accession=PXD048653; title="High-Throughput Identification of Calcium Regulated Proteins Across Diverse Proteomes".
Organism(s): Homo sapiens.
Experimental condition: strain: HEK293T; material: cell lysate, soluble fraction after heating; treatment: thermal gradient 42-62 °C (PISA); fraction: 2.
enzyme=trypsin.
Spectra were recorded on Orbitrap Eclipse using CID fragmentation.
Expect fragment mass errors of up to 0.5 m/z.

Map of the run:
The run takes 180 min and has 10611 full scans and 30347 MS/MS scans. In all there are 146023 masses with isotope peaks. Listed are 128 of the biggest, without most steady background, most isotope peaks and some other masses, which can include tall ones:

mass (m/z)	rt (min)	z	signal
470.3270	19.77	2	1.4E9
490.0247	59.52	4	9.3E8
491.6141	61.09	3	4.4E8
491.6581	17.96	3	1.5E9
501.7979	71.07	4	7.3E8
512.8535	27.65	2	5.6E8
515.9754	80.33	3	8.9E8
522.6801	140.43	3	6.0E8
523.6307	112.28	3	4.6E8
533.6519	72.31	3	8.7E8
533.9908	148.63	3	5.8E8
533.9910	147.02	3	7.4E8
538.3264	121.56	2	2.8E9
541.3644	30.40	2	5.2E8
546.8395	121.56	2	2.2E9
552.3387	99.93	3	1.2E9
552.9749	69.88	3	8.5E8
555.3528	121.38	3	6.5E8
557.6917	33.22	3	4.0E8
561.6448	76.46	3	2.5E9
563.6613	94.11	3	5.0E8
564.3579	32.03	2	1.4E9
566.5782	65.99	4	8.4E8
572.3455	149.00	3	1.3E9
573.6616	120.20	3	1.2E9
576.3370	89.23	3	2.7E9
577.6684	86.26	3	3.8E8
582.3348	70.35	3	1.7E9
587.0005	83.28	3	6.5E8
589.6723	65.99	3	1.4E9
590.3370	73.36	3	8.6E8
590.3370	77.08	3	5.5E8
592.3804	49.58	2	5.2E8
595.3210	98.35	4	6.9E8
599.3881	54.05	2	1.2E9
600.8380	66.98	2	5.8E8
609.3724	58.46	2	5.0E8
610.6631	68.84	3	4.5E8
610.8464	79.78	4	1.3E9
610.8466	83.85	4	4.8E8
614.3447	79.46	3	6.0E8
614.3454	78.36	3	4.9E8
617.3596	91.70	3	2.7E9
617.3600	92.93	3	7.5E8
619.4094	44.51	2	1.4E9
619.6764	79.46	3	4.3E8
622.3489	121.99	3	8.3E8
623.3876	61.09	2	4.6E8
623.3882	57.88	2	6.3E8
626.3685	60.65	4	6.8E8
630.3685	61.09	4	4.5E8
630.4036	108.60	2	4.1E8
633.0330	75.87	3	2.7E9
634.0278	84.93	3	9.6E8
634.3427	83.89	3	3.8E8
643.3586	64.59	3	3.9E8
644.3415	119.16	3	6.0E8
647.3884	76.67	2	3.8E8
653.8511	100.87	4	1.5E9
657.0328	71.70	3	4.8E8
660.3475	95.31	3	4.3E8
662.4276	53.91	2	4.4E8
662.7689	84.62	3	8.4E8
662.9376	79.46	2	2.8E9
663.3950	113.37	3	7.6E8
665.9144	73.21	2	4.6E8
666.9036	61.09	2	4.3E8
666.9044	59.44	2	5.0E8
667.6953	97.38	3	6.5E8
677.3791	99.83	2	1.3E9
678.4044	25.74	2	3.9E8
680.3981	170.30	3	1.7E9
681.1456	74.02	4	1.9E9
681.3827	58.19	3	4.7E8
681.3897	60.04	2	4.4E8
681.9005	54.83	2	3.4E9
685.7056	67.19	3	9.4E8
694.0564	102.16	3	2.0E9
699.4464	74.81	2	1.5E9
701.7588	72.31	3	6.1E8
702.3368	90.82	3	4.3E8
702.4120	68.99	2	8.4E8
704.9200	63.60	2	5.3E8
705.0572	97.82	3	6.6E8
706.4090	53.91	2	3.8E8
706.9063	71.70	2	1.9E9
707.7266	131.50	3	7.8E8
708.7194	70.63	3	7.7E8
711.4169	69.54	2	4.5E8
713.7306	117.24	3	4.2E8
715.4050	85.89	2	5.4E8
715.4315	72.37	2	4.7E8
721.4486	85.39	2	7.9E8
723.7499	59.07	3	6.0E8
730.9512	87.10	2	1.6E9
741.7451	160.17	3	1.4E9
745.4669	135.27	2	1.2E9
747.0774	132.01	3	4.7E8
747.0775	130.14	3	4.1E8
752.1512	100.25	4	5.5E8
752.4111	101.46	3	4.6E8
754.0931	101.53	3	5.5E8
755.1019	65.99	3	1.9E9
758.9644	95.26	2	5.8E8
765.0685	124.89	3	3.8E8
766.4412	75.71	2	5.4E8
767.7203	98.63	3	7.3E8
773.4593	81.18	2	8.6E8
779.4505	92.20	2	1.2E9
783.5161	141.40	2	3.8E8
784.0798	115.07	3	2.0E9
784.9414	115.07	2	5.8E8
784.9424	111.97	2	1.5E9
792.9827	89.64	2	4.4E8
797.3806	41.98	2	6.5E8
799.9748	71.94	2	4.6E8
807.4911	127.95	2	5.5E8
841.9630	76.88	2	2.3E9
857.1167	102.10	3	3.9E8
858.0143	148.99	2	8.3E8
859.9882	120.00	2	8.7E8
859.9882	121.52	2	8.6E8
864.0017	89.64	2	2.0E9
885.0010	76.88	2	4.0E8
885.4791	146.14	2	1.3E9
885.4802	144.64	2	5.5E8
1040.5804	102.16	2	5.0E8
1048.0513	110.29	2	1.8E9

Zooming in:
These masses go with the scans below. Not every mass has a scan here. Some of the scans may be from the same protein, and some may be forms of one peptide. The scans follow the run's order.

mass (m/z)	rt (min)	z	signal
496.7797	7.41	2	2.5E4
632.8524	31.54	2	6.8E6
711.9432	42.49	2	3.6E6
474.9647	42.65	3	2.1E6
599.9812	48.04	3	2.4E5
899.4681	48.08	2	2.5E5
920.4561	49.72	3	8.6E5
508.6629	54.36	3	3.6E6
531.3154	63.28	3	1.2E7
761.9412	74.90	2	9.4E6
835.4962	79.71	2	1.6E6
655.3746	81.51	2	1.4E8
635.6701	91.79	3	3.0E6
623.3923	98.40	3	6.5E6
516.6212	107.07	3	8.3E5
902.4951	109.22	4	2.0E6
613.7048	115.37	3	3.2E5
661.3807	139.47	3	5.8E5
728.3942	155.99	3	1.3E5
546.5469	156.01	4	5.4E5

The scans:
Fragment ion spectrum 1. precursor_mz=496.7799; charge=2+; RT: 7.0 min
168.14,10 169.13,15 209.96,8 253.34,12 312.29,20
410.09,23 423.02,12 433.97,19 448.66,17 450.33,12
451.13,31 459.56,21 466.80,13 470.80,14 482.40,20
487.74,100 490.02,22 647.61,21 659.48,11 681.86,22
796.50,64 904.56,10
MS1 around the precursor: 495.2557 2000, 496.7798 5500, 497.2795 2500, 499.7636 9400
Peak annotations: -
Matches: no confident match

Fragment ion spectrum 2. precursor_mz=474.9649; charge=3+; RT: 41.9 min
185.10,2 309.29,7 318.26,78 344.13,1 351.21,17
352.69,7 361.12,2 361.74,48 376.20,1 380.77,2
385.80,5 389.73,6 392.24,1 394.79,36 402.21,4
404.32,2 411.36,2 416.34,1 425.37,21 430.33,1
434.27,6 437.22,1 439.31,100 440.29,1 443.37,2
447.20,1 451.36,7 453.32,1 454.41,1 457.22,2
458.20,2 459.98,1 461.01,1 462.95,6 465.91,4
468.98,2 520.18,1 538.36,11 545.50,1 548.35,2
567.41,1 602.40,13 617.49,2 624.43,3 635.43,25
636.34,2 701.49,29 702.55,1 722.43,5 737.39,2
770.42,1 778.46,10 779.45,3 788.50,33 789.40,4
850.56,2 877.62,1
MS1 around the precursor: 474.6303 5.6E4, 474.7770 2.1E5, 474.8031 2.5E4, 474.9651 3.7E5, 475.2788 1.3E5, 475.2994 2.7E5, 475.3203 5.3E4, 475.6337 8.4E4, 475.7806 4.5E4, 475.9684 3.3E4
Peak annotations:
| m/z | ion |
|---|---|
| 318.26 | y3(2+) |
| 351.21 | b4(2+) |
| 352.69 | y4-H2O(2+) |
| 361.74 | y4(2+) |
| 385.80 | b5-H2O(2+) |
| 394.79 | b5(2+) |
| 411.36 | y5(2+) |
| 451.36 | y1 |
| 538.36 | y2 |
| 602.40 | b3 |
| 617.49 | y3-H2O |
| 635.43 | y3 |
| 636.34 | y3 M+1 |
| 701.49 | b4 |
| 702.55 | b4 M+1 |
| 722.43 | y4 |
| 788.50 | b5 |
| 789.40 | b5 M+1 |
Matches:
1. (+304.21)-SPLVSPSK(+304.21) - secure, 99%
From: Beta-adducin (ADD2, P35612)

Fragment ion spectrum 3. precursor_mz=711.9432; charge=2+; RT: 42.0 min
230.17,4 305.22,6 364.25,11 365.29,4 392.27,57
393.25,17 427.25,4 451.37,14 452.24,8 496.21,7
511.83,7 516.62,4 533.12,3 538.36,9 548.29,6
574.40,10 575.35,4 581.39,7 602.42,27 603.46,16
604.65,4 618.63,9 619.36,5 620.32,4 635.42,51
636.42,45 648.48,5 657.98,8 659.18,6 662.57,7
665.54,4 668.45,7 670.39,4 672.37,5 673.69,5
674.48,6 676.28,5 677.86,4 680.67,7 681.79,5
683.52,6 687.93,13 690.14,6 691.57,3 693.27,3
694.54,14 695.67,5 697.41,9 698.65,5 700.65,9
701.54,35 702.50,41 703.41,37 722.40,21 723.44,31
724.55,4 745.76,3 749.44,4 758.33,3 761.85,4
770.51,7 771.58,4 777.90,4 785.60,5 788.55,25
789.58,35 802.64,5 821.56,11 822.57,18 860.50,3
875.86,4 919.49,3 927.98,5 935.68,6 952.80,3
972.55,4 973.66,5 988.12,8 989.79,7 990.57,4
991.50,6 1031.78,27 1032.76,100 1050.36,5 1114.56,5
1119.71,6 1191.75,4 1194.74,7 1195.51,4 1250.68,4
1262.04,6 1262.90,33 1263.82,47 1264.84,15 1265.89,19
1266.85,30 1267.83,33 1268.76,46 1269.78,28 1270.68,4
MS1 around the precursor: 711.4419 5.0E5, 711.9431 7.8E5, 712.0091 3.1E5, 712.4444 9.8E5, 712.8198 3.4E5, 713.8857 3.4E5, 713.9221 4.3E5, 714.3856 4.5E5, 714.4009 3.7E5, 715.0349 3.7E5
The same neutral mass as scan 2, at another charge and at about the same time. Recurring here: that scan's b3, b4, b5, y1, y2, y3 and y4.
Peak annotations:
| m/z | ion |
|---|---|
| 364.25 | a1 |
| 392.27 | b1 |
| 393.25 | b1 M+1 |
| 451.37 | y1 |
| 538.36 | y2 |
| 574.40 | a3 |
| 602.42 | b3 |
| 635.42 | y3 |
| 683.52 | b4-H2O |
| 701.54 | b4 |
| 702.50 | precursor-H2O(2+) |
| 722.40 | y4 |
| 770.51 | b5-H2O |
| 788.55 | b5 |
| 821.56 | y5 |
| 972.55 | b7 |
| 1031.78 | y7 |
Matches:
1. (+304.21)-SPLVSPSK(+304.21) - secure, 99%
From: Beta-adducin (ADD2, P35612)

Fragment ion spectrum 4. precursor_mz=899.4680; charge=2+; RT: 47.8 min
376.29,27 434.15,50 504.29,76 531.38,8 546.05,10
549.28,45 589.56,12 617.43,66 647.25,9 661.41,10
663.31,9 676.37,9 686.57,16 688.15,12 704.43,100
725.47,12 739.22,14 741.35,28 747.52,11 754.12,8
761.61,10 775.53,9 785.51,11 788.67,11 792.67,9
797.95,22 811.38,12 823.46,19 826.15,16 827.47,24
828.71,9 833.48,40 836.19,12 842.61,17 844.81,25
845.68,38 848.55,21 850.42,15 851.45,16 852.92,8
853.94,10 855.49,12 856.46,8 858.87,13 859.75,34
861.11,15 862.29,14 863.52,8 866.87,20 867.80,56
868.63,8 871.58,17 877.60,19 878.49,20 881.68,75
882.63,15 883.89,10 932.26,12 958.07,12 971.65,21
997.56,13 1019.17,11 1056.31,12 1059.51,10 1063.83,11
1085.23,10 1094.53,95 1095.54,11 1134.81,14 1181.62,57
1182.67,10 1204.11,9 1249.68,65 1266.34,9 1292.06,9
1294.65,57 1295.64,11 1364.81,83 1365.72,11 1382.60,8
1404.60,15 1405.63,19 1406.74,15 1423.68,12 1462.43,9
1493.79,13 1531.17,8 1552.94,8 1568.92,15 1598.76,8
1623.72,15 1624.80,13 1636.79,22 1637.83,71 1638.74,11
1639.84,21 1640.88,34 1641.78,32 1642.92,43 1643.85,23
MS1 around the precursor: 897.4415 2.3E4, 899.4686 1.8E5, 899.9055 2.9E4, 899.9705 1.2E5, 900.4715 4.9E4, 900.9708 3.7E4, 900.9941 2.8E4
Peak annotations:
| m/z | ion |
|---|---|
| 376.29 | b1 |
| 434.15 | y4 |
| 504.29 | b2 |
| 549.28 | y5 |
| 617.43 | b3 |
| 647.25 | y6-NH3 |
| 676.37 | a4 |
| 704.43 | b4 |
| 827.47 | y7 |
| 971.65 | b7 |
| 997.56 | y9 |
| 1094.53 | y10 |
| 1095.54 | y10 M+1 |
| 1134.81 | b8 |
| 1181.62 | y11 |
| 1182.67 | y11 M+1 |
| 1249.68 | b9 |
| 1294.65 | y12 |
| 1295.64 | y12 M+1 |
| 1364.81 | b10 |
| 1365.72 | b10 M+1 |
| 1552.94 | b12 |
Matches:
1. (+304.21)-AQLSPGIYDDTSAR - secure, 99%
From: Nuclear receptor corepressor 1 (NCOR1, O75376)

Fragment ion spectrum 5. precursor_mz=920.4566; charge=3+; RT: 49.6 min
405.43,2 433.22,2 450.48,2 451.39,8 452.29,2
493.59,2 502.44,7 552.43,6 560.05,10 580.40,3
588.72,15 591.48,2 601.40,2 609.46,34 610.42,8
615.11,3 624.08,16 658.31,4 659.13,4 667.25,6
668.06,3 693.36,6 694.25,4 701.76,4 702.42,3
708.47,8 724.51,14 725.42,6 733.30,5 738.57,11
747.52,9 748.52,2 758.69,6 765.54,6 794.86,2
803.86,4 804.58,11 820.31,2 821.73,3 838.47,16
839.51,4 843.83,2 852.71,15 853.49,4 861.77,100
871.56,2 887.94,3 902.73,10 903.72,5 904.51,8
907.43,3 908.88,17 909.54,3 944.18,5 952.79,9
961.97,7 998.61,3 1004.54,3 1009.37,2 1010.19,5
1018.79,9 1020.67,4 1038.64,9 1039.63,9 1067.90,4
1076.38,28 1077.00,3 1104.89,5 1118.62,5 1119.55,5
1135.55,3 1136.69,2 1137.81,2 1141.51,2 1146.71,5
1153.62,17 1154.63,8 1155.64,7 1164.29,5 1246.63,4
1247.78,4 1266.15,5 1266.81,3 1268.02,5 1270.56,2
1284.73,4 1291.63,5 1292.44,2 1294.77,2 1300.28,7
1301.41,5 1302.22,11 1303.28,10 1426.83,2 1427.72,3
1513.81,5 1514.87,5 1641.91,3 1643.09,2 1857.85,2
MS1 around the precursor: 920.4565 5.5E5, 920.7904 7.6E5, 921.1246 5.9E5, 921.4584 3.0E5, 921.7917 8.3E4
Peak annotations:
| m/z | ion |
|---|---|
| 451.39 | y1 |
| 452.29 | y1 M+1 |
| 502.44 | b6(2+) |
| 560.05 | b7(2+) |
| 580.40 | b2 |
| 588.72 | b8(2+) |
| 609.46 | y3 |
| 610.42 | y3 M+1 |
| 624.08 | b9(2+) |
| 708.47 | b3 |
| 724.51 | y4 |
| 725.42 | y4 M+1 |
| 738.57 | b11-H2O(2+) |
| 747.52 | b11(2+) or b4-H2O |
| 765.54 | b4 |
| 803.86 | b12(2+) |
| 838.47 | y5 |
| 839.51 | y5 M+1 |
| 852.71 | b13-H2O(2+) |
| 861.77 | b13(2+) |
| 902.73 | b5 |
| 903.72 | b5 M+1 |
| 908.88 | b14-H2O(2+) |
| 952.79 | b15-H2O(2+) |
| 1018.79 | b16(2+) |
| 1020.67 | y7-H2O |
| 1038.64 | y7 |
| 1076.38 | b17(2+) |
| 1118.62 | b7 |
| 1153.62 | y8 |
| 1154.63 | y8 M+1 |
| 1164.29 | y19(2+) |
| 1246.63 | b9 |
| 1266.81 | y9 |
| 1426.83 | y10 |
| 1513.81 | y11 |
| 1514.87 | y11 M+1 |
| 1641.91 | y13 |
| 1643.09 | y13 M+1 |
| 1857.85 | y15 |
Matches:
1. (+304.21)-QFQGHTDGASC(+57.02)IDISNDGTK(+304.21) - secure, 99%
From: Transducin-like enhancer protein 1 (TLE1, Q04724) (or a close relative)

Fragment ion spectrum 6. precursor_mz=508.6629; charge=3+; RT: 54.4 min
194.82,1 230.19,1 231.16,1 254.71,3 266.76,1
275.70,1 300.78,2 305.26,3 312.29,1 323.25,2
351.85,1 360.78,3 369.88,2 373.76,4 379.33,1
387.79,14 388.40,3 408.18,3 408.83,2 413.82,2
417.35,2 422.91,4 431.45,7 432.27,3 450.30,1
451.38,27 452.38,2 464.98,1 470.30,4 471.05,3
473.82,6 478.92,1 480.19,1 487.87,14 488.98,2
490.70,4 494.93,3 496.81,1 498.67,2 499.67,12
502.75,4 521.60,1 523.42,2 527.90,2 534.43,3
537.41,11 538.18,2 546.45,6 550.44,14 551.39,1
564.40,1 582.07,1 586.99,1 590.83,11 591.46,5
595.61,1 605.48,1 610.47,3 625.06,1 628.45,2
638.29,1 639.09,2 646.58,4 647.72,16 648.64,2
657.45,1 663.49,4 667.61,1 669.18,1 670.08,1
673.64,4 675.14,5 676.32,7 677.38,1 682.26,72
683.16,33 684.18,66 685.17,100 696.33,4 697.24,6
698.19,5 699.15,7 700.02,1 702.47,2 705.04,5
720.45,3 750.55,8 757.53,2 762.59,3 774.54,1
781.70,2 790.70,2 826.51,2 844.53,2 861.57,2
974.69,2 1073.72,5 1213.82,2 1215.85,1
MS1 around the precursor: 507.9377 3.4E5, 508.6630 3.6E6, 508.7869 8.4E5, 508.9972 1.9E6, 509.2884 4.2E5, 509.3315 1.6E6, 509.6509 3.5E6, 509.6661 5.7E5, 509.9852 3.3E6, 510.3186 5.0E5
Peak annotations:
| m/z | ion |
|---|---|
| 387.79 | b4(2+) |
| 451.38 | y1 |
| 452.38 | y1 M+1 |
| 487.87 | b6(2+) or y6-H2O(2+) |
| 537.41 | b7(2+) |
| 550.44 | y2 |
| 551.39 | y2 M+1 |
| 646.58 | y3-NH3 |
| 663.49 | y3 |
| 750.55 | y4 |
| 1073.72 | b7 |
Matches:
1. (+304.21)-RAIESLVK(+304.21) - secure, 99%
From: Mothers against decapentaplegic homolog 4 (SMAD4, Q13485) (or a close relative)

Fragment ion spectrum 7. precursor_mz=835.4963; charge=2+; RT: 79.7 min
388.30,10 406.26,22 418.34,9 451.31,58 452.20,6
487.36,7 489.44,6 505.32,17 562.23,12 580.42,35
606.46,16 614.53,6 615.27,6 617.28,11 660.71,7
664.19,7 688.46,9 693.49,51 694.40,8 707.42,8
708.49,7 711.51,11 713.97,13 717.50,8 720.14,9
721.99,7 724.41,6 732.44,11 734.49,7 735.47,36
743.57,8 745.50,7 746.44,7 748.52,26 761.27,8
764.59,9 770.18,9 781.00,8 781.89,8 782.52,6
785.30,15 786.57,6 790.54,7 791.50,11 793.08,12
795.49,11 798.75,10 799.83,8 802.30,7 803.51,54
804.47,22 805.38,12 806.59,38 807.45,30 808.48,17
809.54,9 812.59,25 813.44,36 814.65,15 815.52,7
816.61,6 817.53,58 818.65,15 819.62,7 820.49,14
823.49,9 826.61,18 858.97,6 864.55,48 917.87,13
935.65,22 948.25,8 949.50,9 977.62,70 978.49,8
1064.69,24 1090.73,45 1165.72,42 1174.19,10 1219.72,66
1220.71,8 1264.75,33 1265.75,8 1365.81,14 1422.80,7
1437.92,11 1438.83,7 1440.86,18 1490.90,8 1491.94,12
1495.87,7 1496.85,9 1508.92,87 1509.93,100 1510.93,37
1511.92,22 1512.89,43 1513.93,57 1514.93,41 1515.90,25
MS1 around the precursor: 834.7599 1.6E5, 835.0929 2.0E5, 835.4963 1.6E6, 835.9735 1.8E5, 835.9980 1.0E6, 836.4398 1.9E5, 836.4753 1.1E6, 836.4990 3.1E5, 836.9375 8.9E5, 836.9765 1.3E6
Peak annotations:
| m/z | ion |
|---|---|
| 406.26 | b1 |
| 451.31 | y1 |
| 452.20 | y1 M+1 |
| 487.36 | b2-H2O |
| 505.32 | b2 |
| 580.42 | y2 |
| 606.46 | b3 |
| 693.49 | y3 |
| 694.40 | y3 M+1 |
| 707.42 | a4 |
| 717.50 | b4-H2O |
| 735.47 | b4 |
| 806.59 | y4 |
| 826.61 | precursor-H2O(2+) |
| 864.55 | b5 |
| 935.65 | y5 |
| 977.62 | b6 |
| 978.49 | b6 M+1 |
| 1064.69 | y6 |
| 1090.73 | b7 |
| 1165.72 | y7 |
| 1219.72 | b8 |
| 1220.71 | b8 M+1 |
| 1264.75 | y8 |
| 1265.75 | y8 M+1 |
Matches:
1. (+304.21)-TVTEEILEK(+304.21) - secure, 99%
From: Heterogeneous nuclear ribonucleoprotein Q (SYNCRIP, O60506) (or a close relative)

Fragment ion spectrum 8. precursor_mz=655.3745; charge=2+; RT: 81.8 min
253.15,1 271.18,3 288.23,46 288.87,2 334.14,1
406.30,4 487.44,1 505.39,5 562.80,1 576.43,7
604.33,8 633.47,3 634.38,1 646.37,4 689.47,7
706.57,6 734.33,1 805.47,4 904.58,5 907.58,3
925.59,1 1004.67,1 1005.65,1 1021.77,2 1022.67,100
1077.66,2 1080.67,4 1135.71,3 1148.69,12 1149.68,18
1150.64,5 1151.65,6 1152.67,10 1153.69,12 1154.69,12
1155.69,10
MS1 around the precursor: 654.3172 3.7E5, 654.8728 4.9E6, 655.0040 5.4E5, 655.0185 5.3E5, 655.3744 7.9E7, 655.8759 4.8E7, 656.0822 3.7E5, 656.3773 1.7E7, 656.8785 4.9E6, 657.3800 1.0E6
Peak annotations:
| m/z | ion |
|---|---|
| 271.18 | y2-NH3 |
| 288.23 | y2 |
| 505.39 | b2 |
| 646.37 | precursor-H2O(2+) |
| 805.47 | y7 |
| 907.58 | b6 |
| 1022.67 | b7 |
| 1135.71 | b8 |
Matches:
1. (+304.21)-ISPFASDIR - favoured, 65%
From: Protein RD3 (RD3, Q7Z3Z2), if the peptide is right

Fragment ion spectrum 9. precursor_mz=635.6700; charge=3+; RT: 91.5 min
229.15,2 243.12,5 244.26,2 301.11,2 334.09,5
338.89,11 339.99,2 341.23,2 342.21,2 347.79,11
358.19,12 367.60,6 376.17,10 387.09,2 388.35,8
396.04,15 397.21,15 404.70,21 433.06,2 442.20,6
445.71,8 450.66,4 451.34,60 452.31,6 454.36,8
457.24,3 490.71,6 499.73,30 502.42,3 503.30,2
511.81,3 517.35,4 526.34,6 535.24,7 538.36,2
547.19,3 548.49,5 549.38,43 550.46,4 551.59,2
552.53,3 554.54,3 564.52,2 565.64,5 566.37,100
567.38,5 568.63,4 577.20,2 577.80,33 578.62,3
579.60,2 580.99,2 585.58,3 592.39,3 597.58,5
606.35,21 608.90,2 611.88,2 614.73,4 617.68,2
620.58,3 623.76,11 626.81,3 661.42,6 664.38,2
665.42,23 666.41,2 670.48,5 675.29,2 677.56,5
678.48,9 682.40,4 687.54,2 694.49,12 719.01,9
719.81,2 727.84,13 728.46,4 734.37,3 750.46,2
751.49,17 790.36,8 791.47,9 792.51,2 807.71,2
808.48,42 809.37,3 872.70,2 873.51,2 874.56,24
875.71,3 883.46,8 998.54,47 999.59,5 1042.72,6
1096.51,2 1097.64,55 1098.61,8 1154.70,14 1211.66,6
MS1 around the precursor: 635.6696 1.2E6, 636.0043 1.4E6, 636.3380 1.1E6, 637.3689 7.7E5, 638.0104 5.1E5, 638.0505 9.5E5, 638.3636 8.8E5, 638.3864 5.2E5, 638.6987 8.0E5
Peak annotations:
| m/z | ion |
|---|---|
| 347.79 | y3(2+) |
| 376.17 | y4(2+) |
| 404.70 | y5(2+) |
| 451.34 | y1 |
| 454.36 | y6(2+) |
| 499.73 | b5(2+) |
| 511.81 | y7(2+) |
| 538.36 | a2 |
| 566.37 | y2 or b2 |
| 577.80 | b7(2+) |
| 606.35 | b8(2+) |
| 665.42 | b3 |
| 666.41 | b3 M+1 |
| 694.49 | y3 |
| 719.01 | b10-H2O(2+) or y10-NH3(2+) |
| 727.84 | b10(2+) or y10(2+) |
| 751.49 | y4 |
| 791.47 | y5-NH3 |
| 792.51 | y5-NH3 M+1 |
| 808.48 | y5 |
| 809.37 | y5 M+1 |
| 883.46 | b4 |
| 998.54 | b5 |
| 999.59 | b5 M+1 |
| 1097.64 | b6 |
| 1098.61 | b6 M+1 |
| 1154.70 | b7 |
| 1211.66 | b8 |
Matches:
1. (+304.21)-FNVW(+31.99)DVGGQDK(+304.21) - probable, 90%
From: ADP-ribosylation factor 6 (ARF6, P62330)

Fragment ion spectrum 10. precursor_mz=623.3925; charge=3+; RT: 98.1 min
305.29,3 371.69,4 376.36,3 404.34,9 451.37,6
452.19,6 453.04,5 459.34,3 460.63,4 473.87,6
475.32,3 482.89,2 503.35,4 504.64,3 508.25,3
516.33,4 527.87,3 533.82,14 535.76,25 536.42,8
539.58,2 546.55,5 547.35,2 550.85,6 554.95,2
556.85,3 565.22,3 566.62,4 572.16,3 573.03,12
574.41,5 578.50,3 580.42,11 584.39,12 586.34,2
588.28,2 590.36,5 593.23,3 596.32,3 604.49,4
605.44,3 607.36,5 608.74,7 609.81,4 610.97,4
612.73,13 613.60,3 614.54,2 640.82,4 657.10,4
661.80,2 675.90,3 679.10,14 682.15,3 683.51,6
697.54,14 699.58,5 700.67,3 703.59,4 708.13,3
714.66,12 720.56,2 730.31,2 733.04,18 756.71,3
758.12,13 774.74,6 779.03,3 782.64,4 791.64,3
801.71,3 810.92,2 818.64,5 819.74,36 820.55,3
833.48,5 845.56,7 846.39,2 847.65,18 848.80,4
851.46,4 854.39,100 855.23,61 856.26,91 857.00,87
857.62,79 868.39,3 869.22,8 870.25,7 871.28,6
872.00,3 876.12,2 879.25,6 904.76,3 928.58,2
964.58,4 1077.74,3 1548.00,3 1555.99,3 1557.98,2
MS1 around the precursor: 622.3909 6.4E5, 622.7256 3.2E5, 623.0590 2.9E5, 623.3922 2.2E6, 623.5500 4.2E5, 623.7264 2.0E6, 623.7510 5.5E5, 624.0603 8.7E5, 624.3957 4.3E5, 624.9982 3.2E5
Peak annotations:
| m/z | ion |
|---|---|
| 376.36 | a1 |
| 404.34 | b1 |
| 475.32 | a2 |
| 503.35 | b2 |
| 604.49 | b3 |
| 607.36 | y2 |
| 683.51 | y9(2+) |
| 720.56 | y3 |
| 733.04 | y10(2+) |
| 791.64 | y4 |
| 847.65 | b10(2+) |
| 851.46 | b5 |
| 904.76 | y5 |
| 964.58 | b6 |
| 1077.74 | b7 |
Matches:
1. (+304.21)-VVTC(+57.02)SLLALK(+304.21)R - probable, 90%
From: E3 ubiquitin-protein ligase listerin (LTN1, O94822)

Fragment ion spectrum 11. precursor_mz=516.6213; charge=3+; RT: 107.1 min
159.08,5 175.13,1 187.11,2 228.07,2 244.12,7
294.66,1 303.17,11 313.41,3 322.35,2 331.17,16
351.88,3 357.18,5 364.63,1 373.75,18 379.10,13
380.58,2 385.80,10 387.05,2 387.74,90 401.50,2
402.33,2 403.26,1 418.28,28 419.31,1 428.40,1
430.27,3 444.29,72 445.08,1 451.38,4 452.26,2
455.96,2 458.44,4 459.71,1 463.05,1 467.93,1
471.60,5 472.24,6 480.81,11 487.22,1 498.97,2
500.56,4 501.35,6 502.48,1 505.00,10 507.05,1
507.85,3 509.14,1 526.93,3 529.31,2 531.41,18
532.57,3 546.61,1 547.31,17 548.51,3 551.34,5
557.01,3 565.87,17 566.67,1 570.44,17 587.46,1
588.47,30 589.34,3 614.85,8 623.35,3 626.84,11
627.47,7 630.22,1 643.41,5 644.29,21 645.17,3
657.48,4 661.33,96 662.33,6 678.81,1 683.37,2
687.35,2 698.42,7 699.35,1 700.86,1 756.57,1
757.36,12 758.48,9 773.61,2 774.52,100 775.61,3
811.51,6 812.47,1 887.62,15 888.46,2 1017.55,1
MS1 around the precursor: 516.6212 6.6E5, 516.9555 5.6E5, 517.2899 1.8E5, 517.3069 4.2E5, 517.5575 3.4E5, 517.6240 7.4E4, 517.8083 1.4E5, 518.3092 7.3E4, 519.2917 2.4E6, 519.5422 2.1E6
Peak annotations:
| m/z | ion |
|---|---|
| 159.08 | Imm-W |
| 303.17 | y2 |
| 331.17 | y5(2+) |
| 387.74 | y6(2+) |
| 418.28 | y3 |
| 419.31 | y3 M+1 |
| 444.29 | b5(2+) |
| 480.81 | y7(2+) |
| 501.35 | b6(2+) |
| 531.41 | b2 |
| 532.57 | b2 M+1 |
| 547.31 | y4 |
| 548.51 | y4 M+1 |
| 565.87 | y9(2+) or b7(2+) |
| 570.44 | b3-H2O |
| 588.47 | b3 |
| 589.34 | b3 M+1 |
| 623.35 | b8(2+) |
| 644.29 | y5-NH3 |
| 645.17 | y5-NH3 M+1 |
| 661.33 | y5 |
| 662.33 | y5 M+1 |
| 757.36 | y6-NH3 |
| 774.52 | b4 |
| 775.61 | b4 M+1 |
| 887.62 | b5 |
| 888.46 | b5 M+1 |
| 1017.55 | y8 |
Matches:
1. (+304.21)-LIGWLNEDQR - secure, 99%
From: E3 ubiquitin-protein ligase listerin (LTN1, O94822)

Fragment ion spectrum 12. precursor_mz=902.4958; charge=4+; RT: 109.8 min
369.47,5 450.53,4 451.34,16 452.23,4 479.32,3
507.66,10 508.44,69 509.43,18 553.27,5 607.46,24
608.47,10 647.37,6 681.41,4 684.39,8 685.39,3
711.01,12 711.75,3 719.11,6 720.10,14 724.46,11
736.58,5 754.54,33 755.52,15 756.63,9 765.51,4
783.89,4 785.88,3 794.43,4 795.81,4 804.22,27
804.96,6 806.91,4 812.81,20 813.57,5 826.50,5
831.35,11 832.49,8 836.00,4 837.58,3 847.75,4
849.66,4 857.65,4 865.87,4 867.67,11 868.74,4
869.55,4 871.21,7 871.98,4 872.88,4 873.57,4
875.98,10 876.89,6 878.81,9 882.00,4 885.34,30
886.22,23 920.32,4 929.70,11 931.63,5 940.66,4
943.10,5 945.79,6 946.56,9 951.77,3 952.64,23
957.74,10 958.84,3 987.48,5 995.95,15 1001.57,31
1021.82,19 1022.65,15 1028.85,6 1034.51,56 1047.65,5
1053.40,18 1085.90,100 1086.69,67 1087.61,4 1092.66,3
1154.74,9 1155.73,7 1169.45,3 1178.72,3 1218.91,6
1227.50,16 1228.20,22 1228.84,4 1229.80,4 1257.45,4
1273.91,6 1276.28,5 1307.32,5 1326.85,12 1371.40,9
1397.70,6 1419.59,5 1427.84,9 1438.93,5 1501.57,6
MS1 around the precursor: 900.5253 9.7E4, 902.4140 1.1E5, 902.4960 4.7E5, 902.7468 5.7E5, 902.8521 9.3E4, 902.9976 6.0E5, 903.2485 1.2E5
Peak annotations:
| m/z | ion |
|---|---|
| 451.34 | y1 |
| 452.23 | y1 M+1 |
| 479.32 | b3(2+) |
| 508.44 | y2 |
| 509.43 | y2 M+1 |
| 607.46 | y3 |
| 608.47 | y3 M+1 |
| 711.01 | b8(2+) |
| 754.54 | y4 |
| 755.52 | y4 M+1 |
| 804.22 | b10(2+) |
| 867.67 | y5 |
| 868.74 | y5 M+1 |
| 875.98 | y14(2+) |
| 929.70 | a3 |
| 940.66 | b3-NH3 |
| 957.74 | b13(2+) or b3 |
| 1021.82 | b14(2+) |
| 1085.90 | b15(2+) |
| 1154.74 | y8 |
| 1155.73 | y8 M+1 |
| 1227.50 | b18(2+) |
Matches:
1. (+304.21)-K(+304.21)YGGPPPDSVYSGQQPSVGTEIFVGK(+304.21) - secure, 99%
From: Heterogeneous nuclear ribonucleoprotein Q (SYNCRIP, O60506)

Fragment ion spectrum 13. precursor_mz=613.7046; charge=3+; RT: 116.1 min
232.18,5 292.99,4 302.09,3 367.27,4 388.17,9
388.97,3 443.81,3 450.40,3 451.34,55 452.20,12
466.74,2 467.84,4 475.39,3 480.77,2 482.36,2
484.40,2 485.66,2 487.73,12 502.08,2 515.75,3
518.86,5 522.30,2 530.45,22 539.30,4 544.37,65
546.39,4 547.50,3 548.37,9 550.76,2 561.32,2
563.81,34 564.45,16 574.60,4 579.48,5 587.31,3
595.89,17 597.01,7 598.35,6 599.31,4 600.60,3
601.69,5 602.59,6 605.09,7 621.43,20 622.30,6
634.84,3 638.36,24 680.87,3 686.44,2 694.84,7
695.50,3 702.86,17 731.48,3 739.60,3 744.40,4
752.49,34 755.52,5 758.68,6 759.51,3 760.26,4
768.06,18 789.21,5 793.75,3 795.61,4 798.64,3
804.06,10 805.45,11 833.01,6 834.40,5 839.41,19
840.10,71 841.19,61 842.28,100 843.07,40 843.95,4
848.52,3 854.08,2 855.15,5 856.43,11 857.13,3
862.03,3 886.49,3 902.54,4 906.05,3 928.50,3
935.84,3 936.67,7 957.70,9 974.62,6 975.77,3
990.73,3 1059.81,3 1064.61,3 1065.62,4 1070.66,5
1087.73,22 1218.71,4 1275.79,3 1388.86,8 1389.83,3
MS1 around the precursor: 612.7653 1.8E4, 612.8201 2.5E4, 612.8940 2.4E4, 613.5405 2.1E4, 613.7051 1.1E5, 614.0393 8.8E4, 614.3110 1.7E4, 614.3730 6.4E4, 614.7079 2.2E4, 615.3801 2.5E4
Peak annotations:
| m/z | ion |
|---|---|
| 388.17 | b4(2+) |
| 451.34 | y1 |
| 487.73 | b6(2+) |
| 544.37 | b7(2+) |
| 564.45 | y2 |
| 621.43 | y3 |
| 622.30 | y3 M+1 |
| 638.36 | b9(2+) |
| 702.86 | y10-NH3(2+) or y10-H2O(2+) |
| 752.49 | y4 |
| 936.67 | y6 |
| 974.62 | b6 |
| 975.77 | b6 M+1 |
| 1065.62 | y7 |
| 1087.73 | b7 |
| 1218.71 | b8 |
| 1275.79 | b9 |
| 1388.86 | b10 |
| 1389.83 | b10 M+1 |
Matches:
1. (+304.21)-LREAEAIMGLK(+304.21) - secure, 99%
From: Ecotropic viral integration site 5 protein homolog (EVI5, O60447)

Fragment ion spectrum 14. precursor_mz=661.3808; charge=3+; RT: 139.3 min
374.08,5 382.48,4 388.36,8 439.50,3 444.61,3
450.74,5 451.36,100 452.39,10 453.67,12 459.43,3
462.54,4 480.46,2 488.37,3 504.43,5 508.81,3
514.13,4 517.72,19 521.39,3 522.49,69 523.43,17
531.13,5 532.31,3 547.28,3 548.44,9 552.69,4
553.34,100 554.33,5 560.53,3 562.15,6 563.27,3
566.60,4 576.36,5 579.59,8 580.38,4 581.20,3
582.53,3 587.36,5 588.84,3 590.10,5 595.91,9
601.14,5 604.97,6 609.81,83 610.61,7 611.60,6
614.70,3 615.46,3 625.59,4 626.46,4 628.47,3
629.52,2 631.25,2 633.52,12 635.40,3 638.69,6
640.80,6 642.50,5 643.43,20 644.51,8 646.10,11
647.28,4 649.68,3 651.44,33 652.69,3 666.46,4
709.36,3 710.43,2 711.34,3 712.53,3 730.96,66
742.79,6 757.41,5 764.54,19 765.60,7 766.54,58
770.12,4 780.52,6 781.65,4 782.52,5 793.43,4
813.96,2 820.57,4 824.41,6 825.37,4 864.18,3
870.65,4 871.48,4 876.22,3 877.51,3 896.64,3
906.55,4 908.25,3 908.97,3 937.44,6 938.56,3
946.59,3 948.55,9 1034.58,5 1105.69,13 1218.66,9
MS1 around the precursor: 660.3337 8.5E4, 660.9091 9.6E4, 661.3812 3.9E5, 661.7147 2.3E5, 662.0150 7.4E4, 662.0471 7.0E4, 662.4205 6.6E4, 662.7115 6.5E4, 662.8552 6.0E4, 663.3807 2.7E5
Peak annotations:
| m/z | ion |
|---|---|
| 451.36 | y1 |
| 452.39 | y1 M+1 |
| 517.72 | b6(2+) |
| 522.49 | y2 |
| 523.43 | y2 M+1 |
| 553.34 | b7(2+) |
| 609.81 | b8(2+) |
| 633.52 | y3-H2O |
| 651.44 | y3 |
| 730.96 | b10(2+) |
| 764.54 | y4 |
| 765.60 | y4 M+1 |
| 766.54 | b11(2+) |
| 793.43 | b4 |
| 877.51 | y5 |
| 906.55 | b5 |
| 948.55 | y6 |
| 1034.58 | b6 |
| 1105.69 | b7 |
| 1218.66 | b8 |
Matches:
1. (+304.21)-TEEELQAILEAK(+304.21) - secure, 99%
From: Suppressor of SWI4 1 homolog (PPAN, Q9NQ55)

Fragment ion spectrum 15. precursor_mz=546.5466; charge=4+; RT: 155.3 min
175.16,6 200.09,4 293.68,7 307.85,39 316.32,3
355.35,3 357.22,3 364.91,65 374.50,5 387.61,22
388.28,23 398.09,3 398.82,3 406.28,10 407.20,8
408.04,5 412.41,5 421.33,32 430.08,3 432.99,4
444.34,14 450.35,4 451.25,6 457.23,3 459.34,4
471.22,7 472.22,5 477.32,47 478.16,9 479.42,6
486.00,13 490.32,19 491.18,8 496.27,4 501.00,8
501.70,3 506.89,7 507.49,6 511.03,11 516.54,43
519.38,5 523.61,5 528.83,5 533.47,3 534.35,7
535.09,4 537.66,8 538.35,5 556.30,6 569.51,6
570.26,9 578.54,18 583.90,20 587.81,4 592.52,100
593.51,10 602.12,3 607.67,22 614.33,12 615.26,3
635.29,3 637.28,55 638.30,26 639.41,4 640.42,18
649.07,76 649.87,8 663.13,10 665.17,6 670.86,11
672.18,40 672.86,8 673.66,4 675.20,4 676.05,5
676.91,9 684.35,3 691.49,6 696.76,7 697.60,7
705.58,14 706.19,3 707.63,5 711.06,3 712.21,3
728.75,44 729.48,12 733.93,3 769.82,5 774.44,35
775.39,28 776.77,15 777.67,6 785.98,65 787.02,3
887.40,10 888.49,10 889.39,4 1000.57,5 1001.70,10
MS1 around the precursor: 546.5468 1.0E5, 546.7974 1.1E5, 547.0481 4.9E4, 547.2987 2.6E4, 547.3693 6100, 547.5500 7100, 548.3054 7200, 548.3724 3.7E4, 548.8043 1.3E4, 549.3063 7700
Peak annotations:
| m/z | ion |
|---|---|
| 175.16 | y1 |
| 307.85 | b3(2+) |
| 364.91 | b4(2+) |
| 406.28 | b1 |
| 421.33 | b5(2+) |
| 444.34 | y6(2+) |
| 459.34 | b2-H2O |
| 477.32 | b2 |
| 478.16 | b2 M+1 |
| 486.00 | b6(2+) or y11(3+) |
| 490.32 | y3 |
| 491.18 | y3 M+1 |
| 516.54 | b11(3+) |
| 592.52 | b8(2+) |
| 607.67 | y9(2+) |
| 614.33 | b3 |
| 615.26 | b3 M+1 |
| 637.28 | y4 |
| 638.30 | y4 M+1 |
| 649.07 | b9(2+) |
| 663.13 | y10-H2O(2+) |
| 672.18 | y10(2+) |
| 705.58 | b10(2+) |
| 728.75 | y11(2+) |
| 774.44 | y5 |
| 887.40 | y6 |
| 1000.57 | y7 |
Matches:
1. (+304.21)-TAHNLENVLIHFWER - secure, 99%
From: E3 ubiquitin-protein ligase listerin (LTN1, O94822)

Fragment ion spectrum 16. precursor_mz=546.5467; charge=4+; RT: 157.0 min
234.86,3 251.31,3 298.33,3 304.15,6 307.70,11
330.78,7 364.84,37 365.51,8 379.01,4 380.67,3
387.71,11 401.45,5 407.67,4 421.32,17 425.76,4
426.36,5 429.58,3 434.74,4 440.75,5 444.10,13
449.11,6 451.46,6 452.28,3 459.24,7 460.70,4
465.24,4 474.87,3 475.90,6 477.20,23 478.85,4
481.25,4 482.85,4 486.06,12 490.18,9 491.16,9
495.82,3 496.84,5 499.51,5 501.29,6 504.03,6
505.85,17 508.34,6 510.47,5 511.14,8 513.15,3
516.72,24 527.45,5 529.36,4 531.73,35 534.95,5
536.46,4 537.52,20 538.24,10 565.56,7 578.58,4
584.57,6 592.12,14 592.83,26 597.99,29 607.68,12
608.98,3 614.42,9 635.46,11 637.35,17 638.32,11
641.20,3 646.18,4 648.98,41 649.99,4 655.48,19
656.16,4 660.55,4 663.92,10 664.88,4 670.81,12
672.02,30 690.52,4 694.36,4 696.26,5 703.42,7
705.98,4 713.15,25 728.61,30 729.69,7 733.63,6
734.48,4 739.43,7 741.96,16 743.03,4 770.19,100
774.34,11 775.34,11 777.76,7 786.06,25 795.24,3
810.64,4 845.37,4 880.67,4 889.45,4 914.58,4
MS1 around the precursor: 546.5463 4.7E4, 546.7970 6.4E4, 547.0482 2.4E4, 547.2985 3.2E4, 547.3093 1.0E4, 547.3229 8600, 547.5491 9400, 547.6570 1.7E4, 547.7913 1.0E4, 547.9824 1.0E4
Same precursor as scan 15, but 2 min later. The peaks in common include scan 15's b5(2+), b9(2+), y3, y4, y5, y9(2+), y10(2+) and y11(2+).
Peak annotations:
| m/z | ion |
|---|---|
| 304.15 | y2 |
| 307.70 | b3(2+) |
| 364.84 | b4(2+) |
| 387.71 | y5(2+) |
| 421.32 | b5(2+) |
| 477.20 | b2 |
| 486.06 | b6(2+) or y11(3+) |
| 490.18 | y3 |
| 607.68 | y9(2+) |
| 614.42 | b3 |
| 637.35 | y4 |
| 648.98 | b9(2+) |
| 672.02 | y10(2+) |
| 728.61 | y11(2+) |
| 774.34 | y5 |
Matches:
1. (+304.21)-TAHNLENVLIHFWER - secure, 99%
From: E3 ubiquitin-protein ligase listerin (LTN1, O94822)

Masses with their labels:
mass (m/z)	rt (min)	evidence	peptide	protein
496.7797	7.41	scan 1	no label	-
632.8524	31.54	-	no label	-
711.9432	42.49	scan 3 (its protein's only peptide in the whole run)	(+304.21)-SPLVSPSK(+304.21)	ADD2 (rests on one peptide)
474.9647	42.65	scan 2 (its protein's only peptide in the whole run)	(+304.21)-SPLVSPSK(+304.21)	ADD2 (rests on one peptide)
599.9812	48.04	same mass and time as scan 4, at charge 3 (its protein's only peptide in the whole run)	(+304.21)-AQLSPGIYDDTSAR	NCOR1 (rests on one peptide)
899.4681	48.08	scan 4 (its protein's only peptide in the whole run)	(+304.21)-AQLSPGIYDDTSAR	NCOR1 (rests on one peptide)
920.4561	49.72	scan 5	(+304.21)-QFQGHTDGASC(+57.02)IDISNDGTK(+304.21)	TLE1 (or a close relative)
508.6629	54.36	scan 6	(+304.21)-RAIESLVK(+304.21)	SMAD4 (or a close relative)
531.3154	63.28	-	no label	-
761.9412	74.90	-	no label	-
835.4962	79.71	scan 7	(+304.21)-TVTEEILEK(+304.21)	SYNCRIP (or a close relative)
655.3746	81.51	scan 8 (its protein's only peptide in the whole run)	(+304.21)-ISPFASDIR (uncertain)	RD3, if the peptide is right (rests on one peptide)
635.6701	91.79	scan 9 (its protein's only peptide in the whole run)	(+304.21)-FNVW(+31.99)DVGGQDK(+304.21)	ARF6 (rests on one peptide)
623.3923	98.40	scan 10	(+304.21)-VVTC(+57.02)SLLALK(+304.21)R	LTN1
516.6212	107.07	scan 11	(+304.21)-LIGWLNEDQR	LTN1
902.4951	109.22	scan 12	(+304.21)-K(+304.21)YGGPPPDSVYSGQQPSVGTEIFVGK(+304.21)	SYNCRIP
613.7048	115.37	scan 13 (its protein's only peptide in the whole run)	(+304.21)-LREAEAIMGLK(+304.21)	EVI5 (rests on one peptide)
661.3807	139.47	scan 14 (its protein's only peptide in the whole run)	(+304.21)-TEEELQAILEAK(+304.21)	PPAN (rests on one peptide)
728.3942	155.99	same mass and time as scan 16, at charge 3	(+304.21)-TAHNLENVLIHFWER	LTN1
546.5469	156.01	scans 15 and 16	(+304.21)-TAHNLENVLIHFWER	LTN1

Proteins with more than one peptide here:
- Scans 7 and 12: 2 peptides of Heterogeneous nuclear ribonucleoprotein Q (SYNCRIP, O60506). These scans cover residues 143-168 and 348-356 of its 623 residues. 1 of the peptides could also come from a close relative.
- Scans 10, 11, 15 and 16: 3 peptides of E3 ubiquitin-protein ligase listerin (LTN1, O94822). These scans cover residues 224-234, 479-493 and 666-675 of its 1766 residues.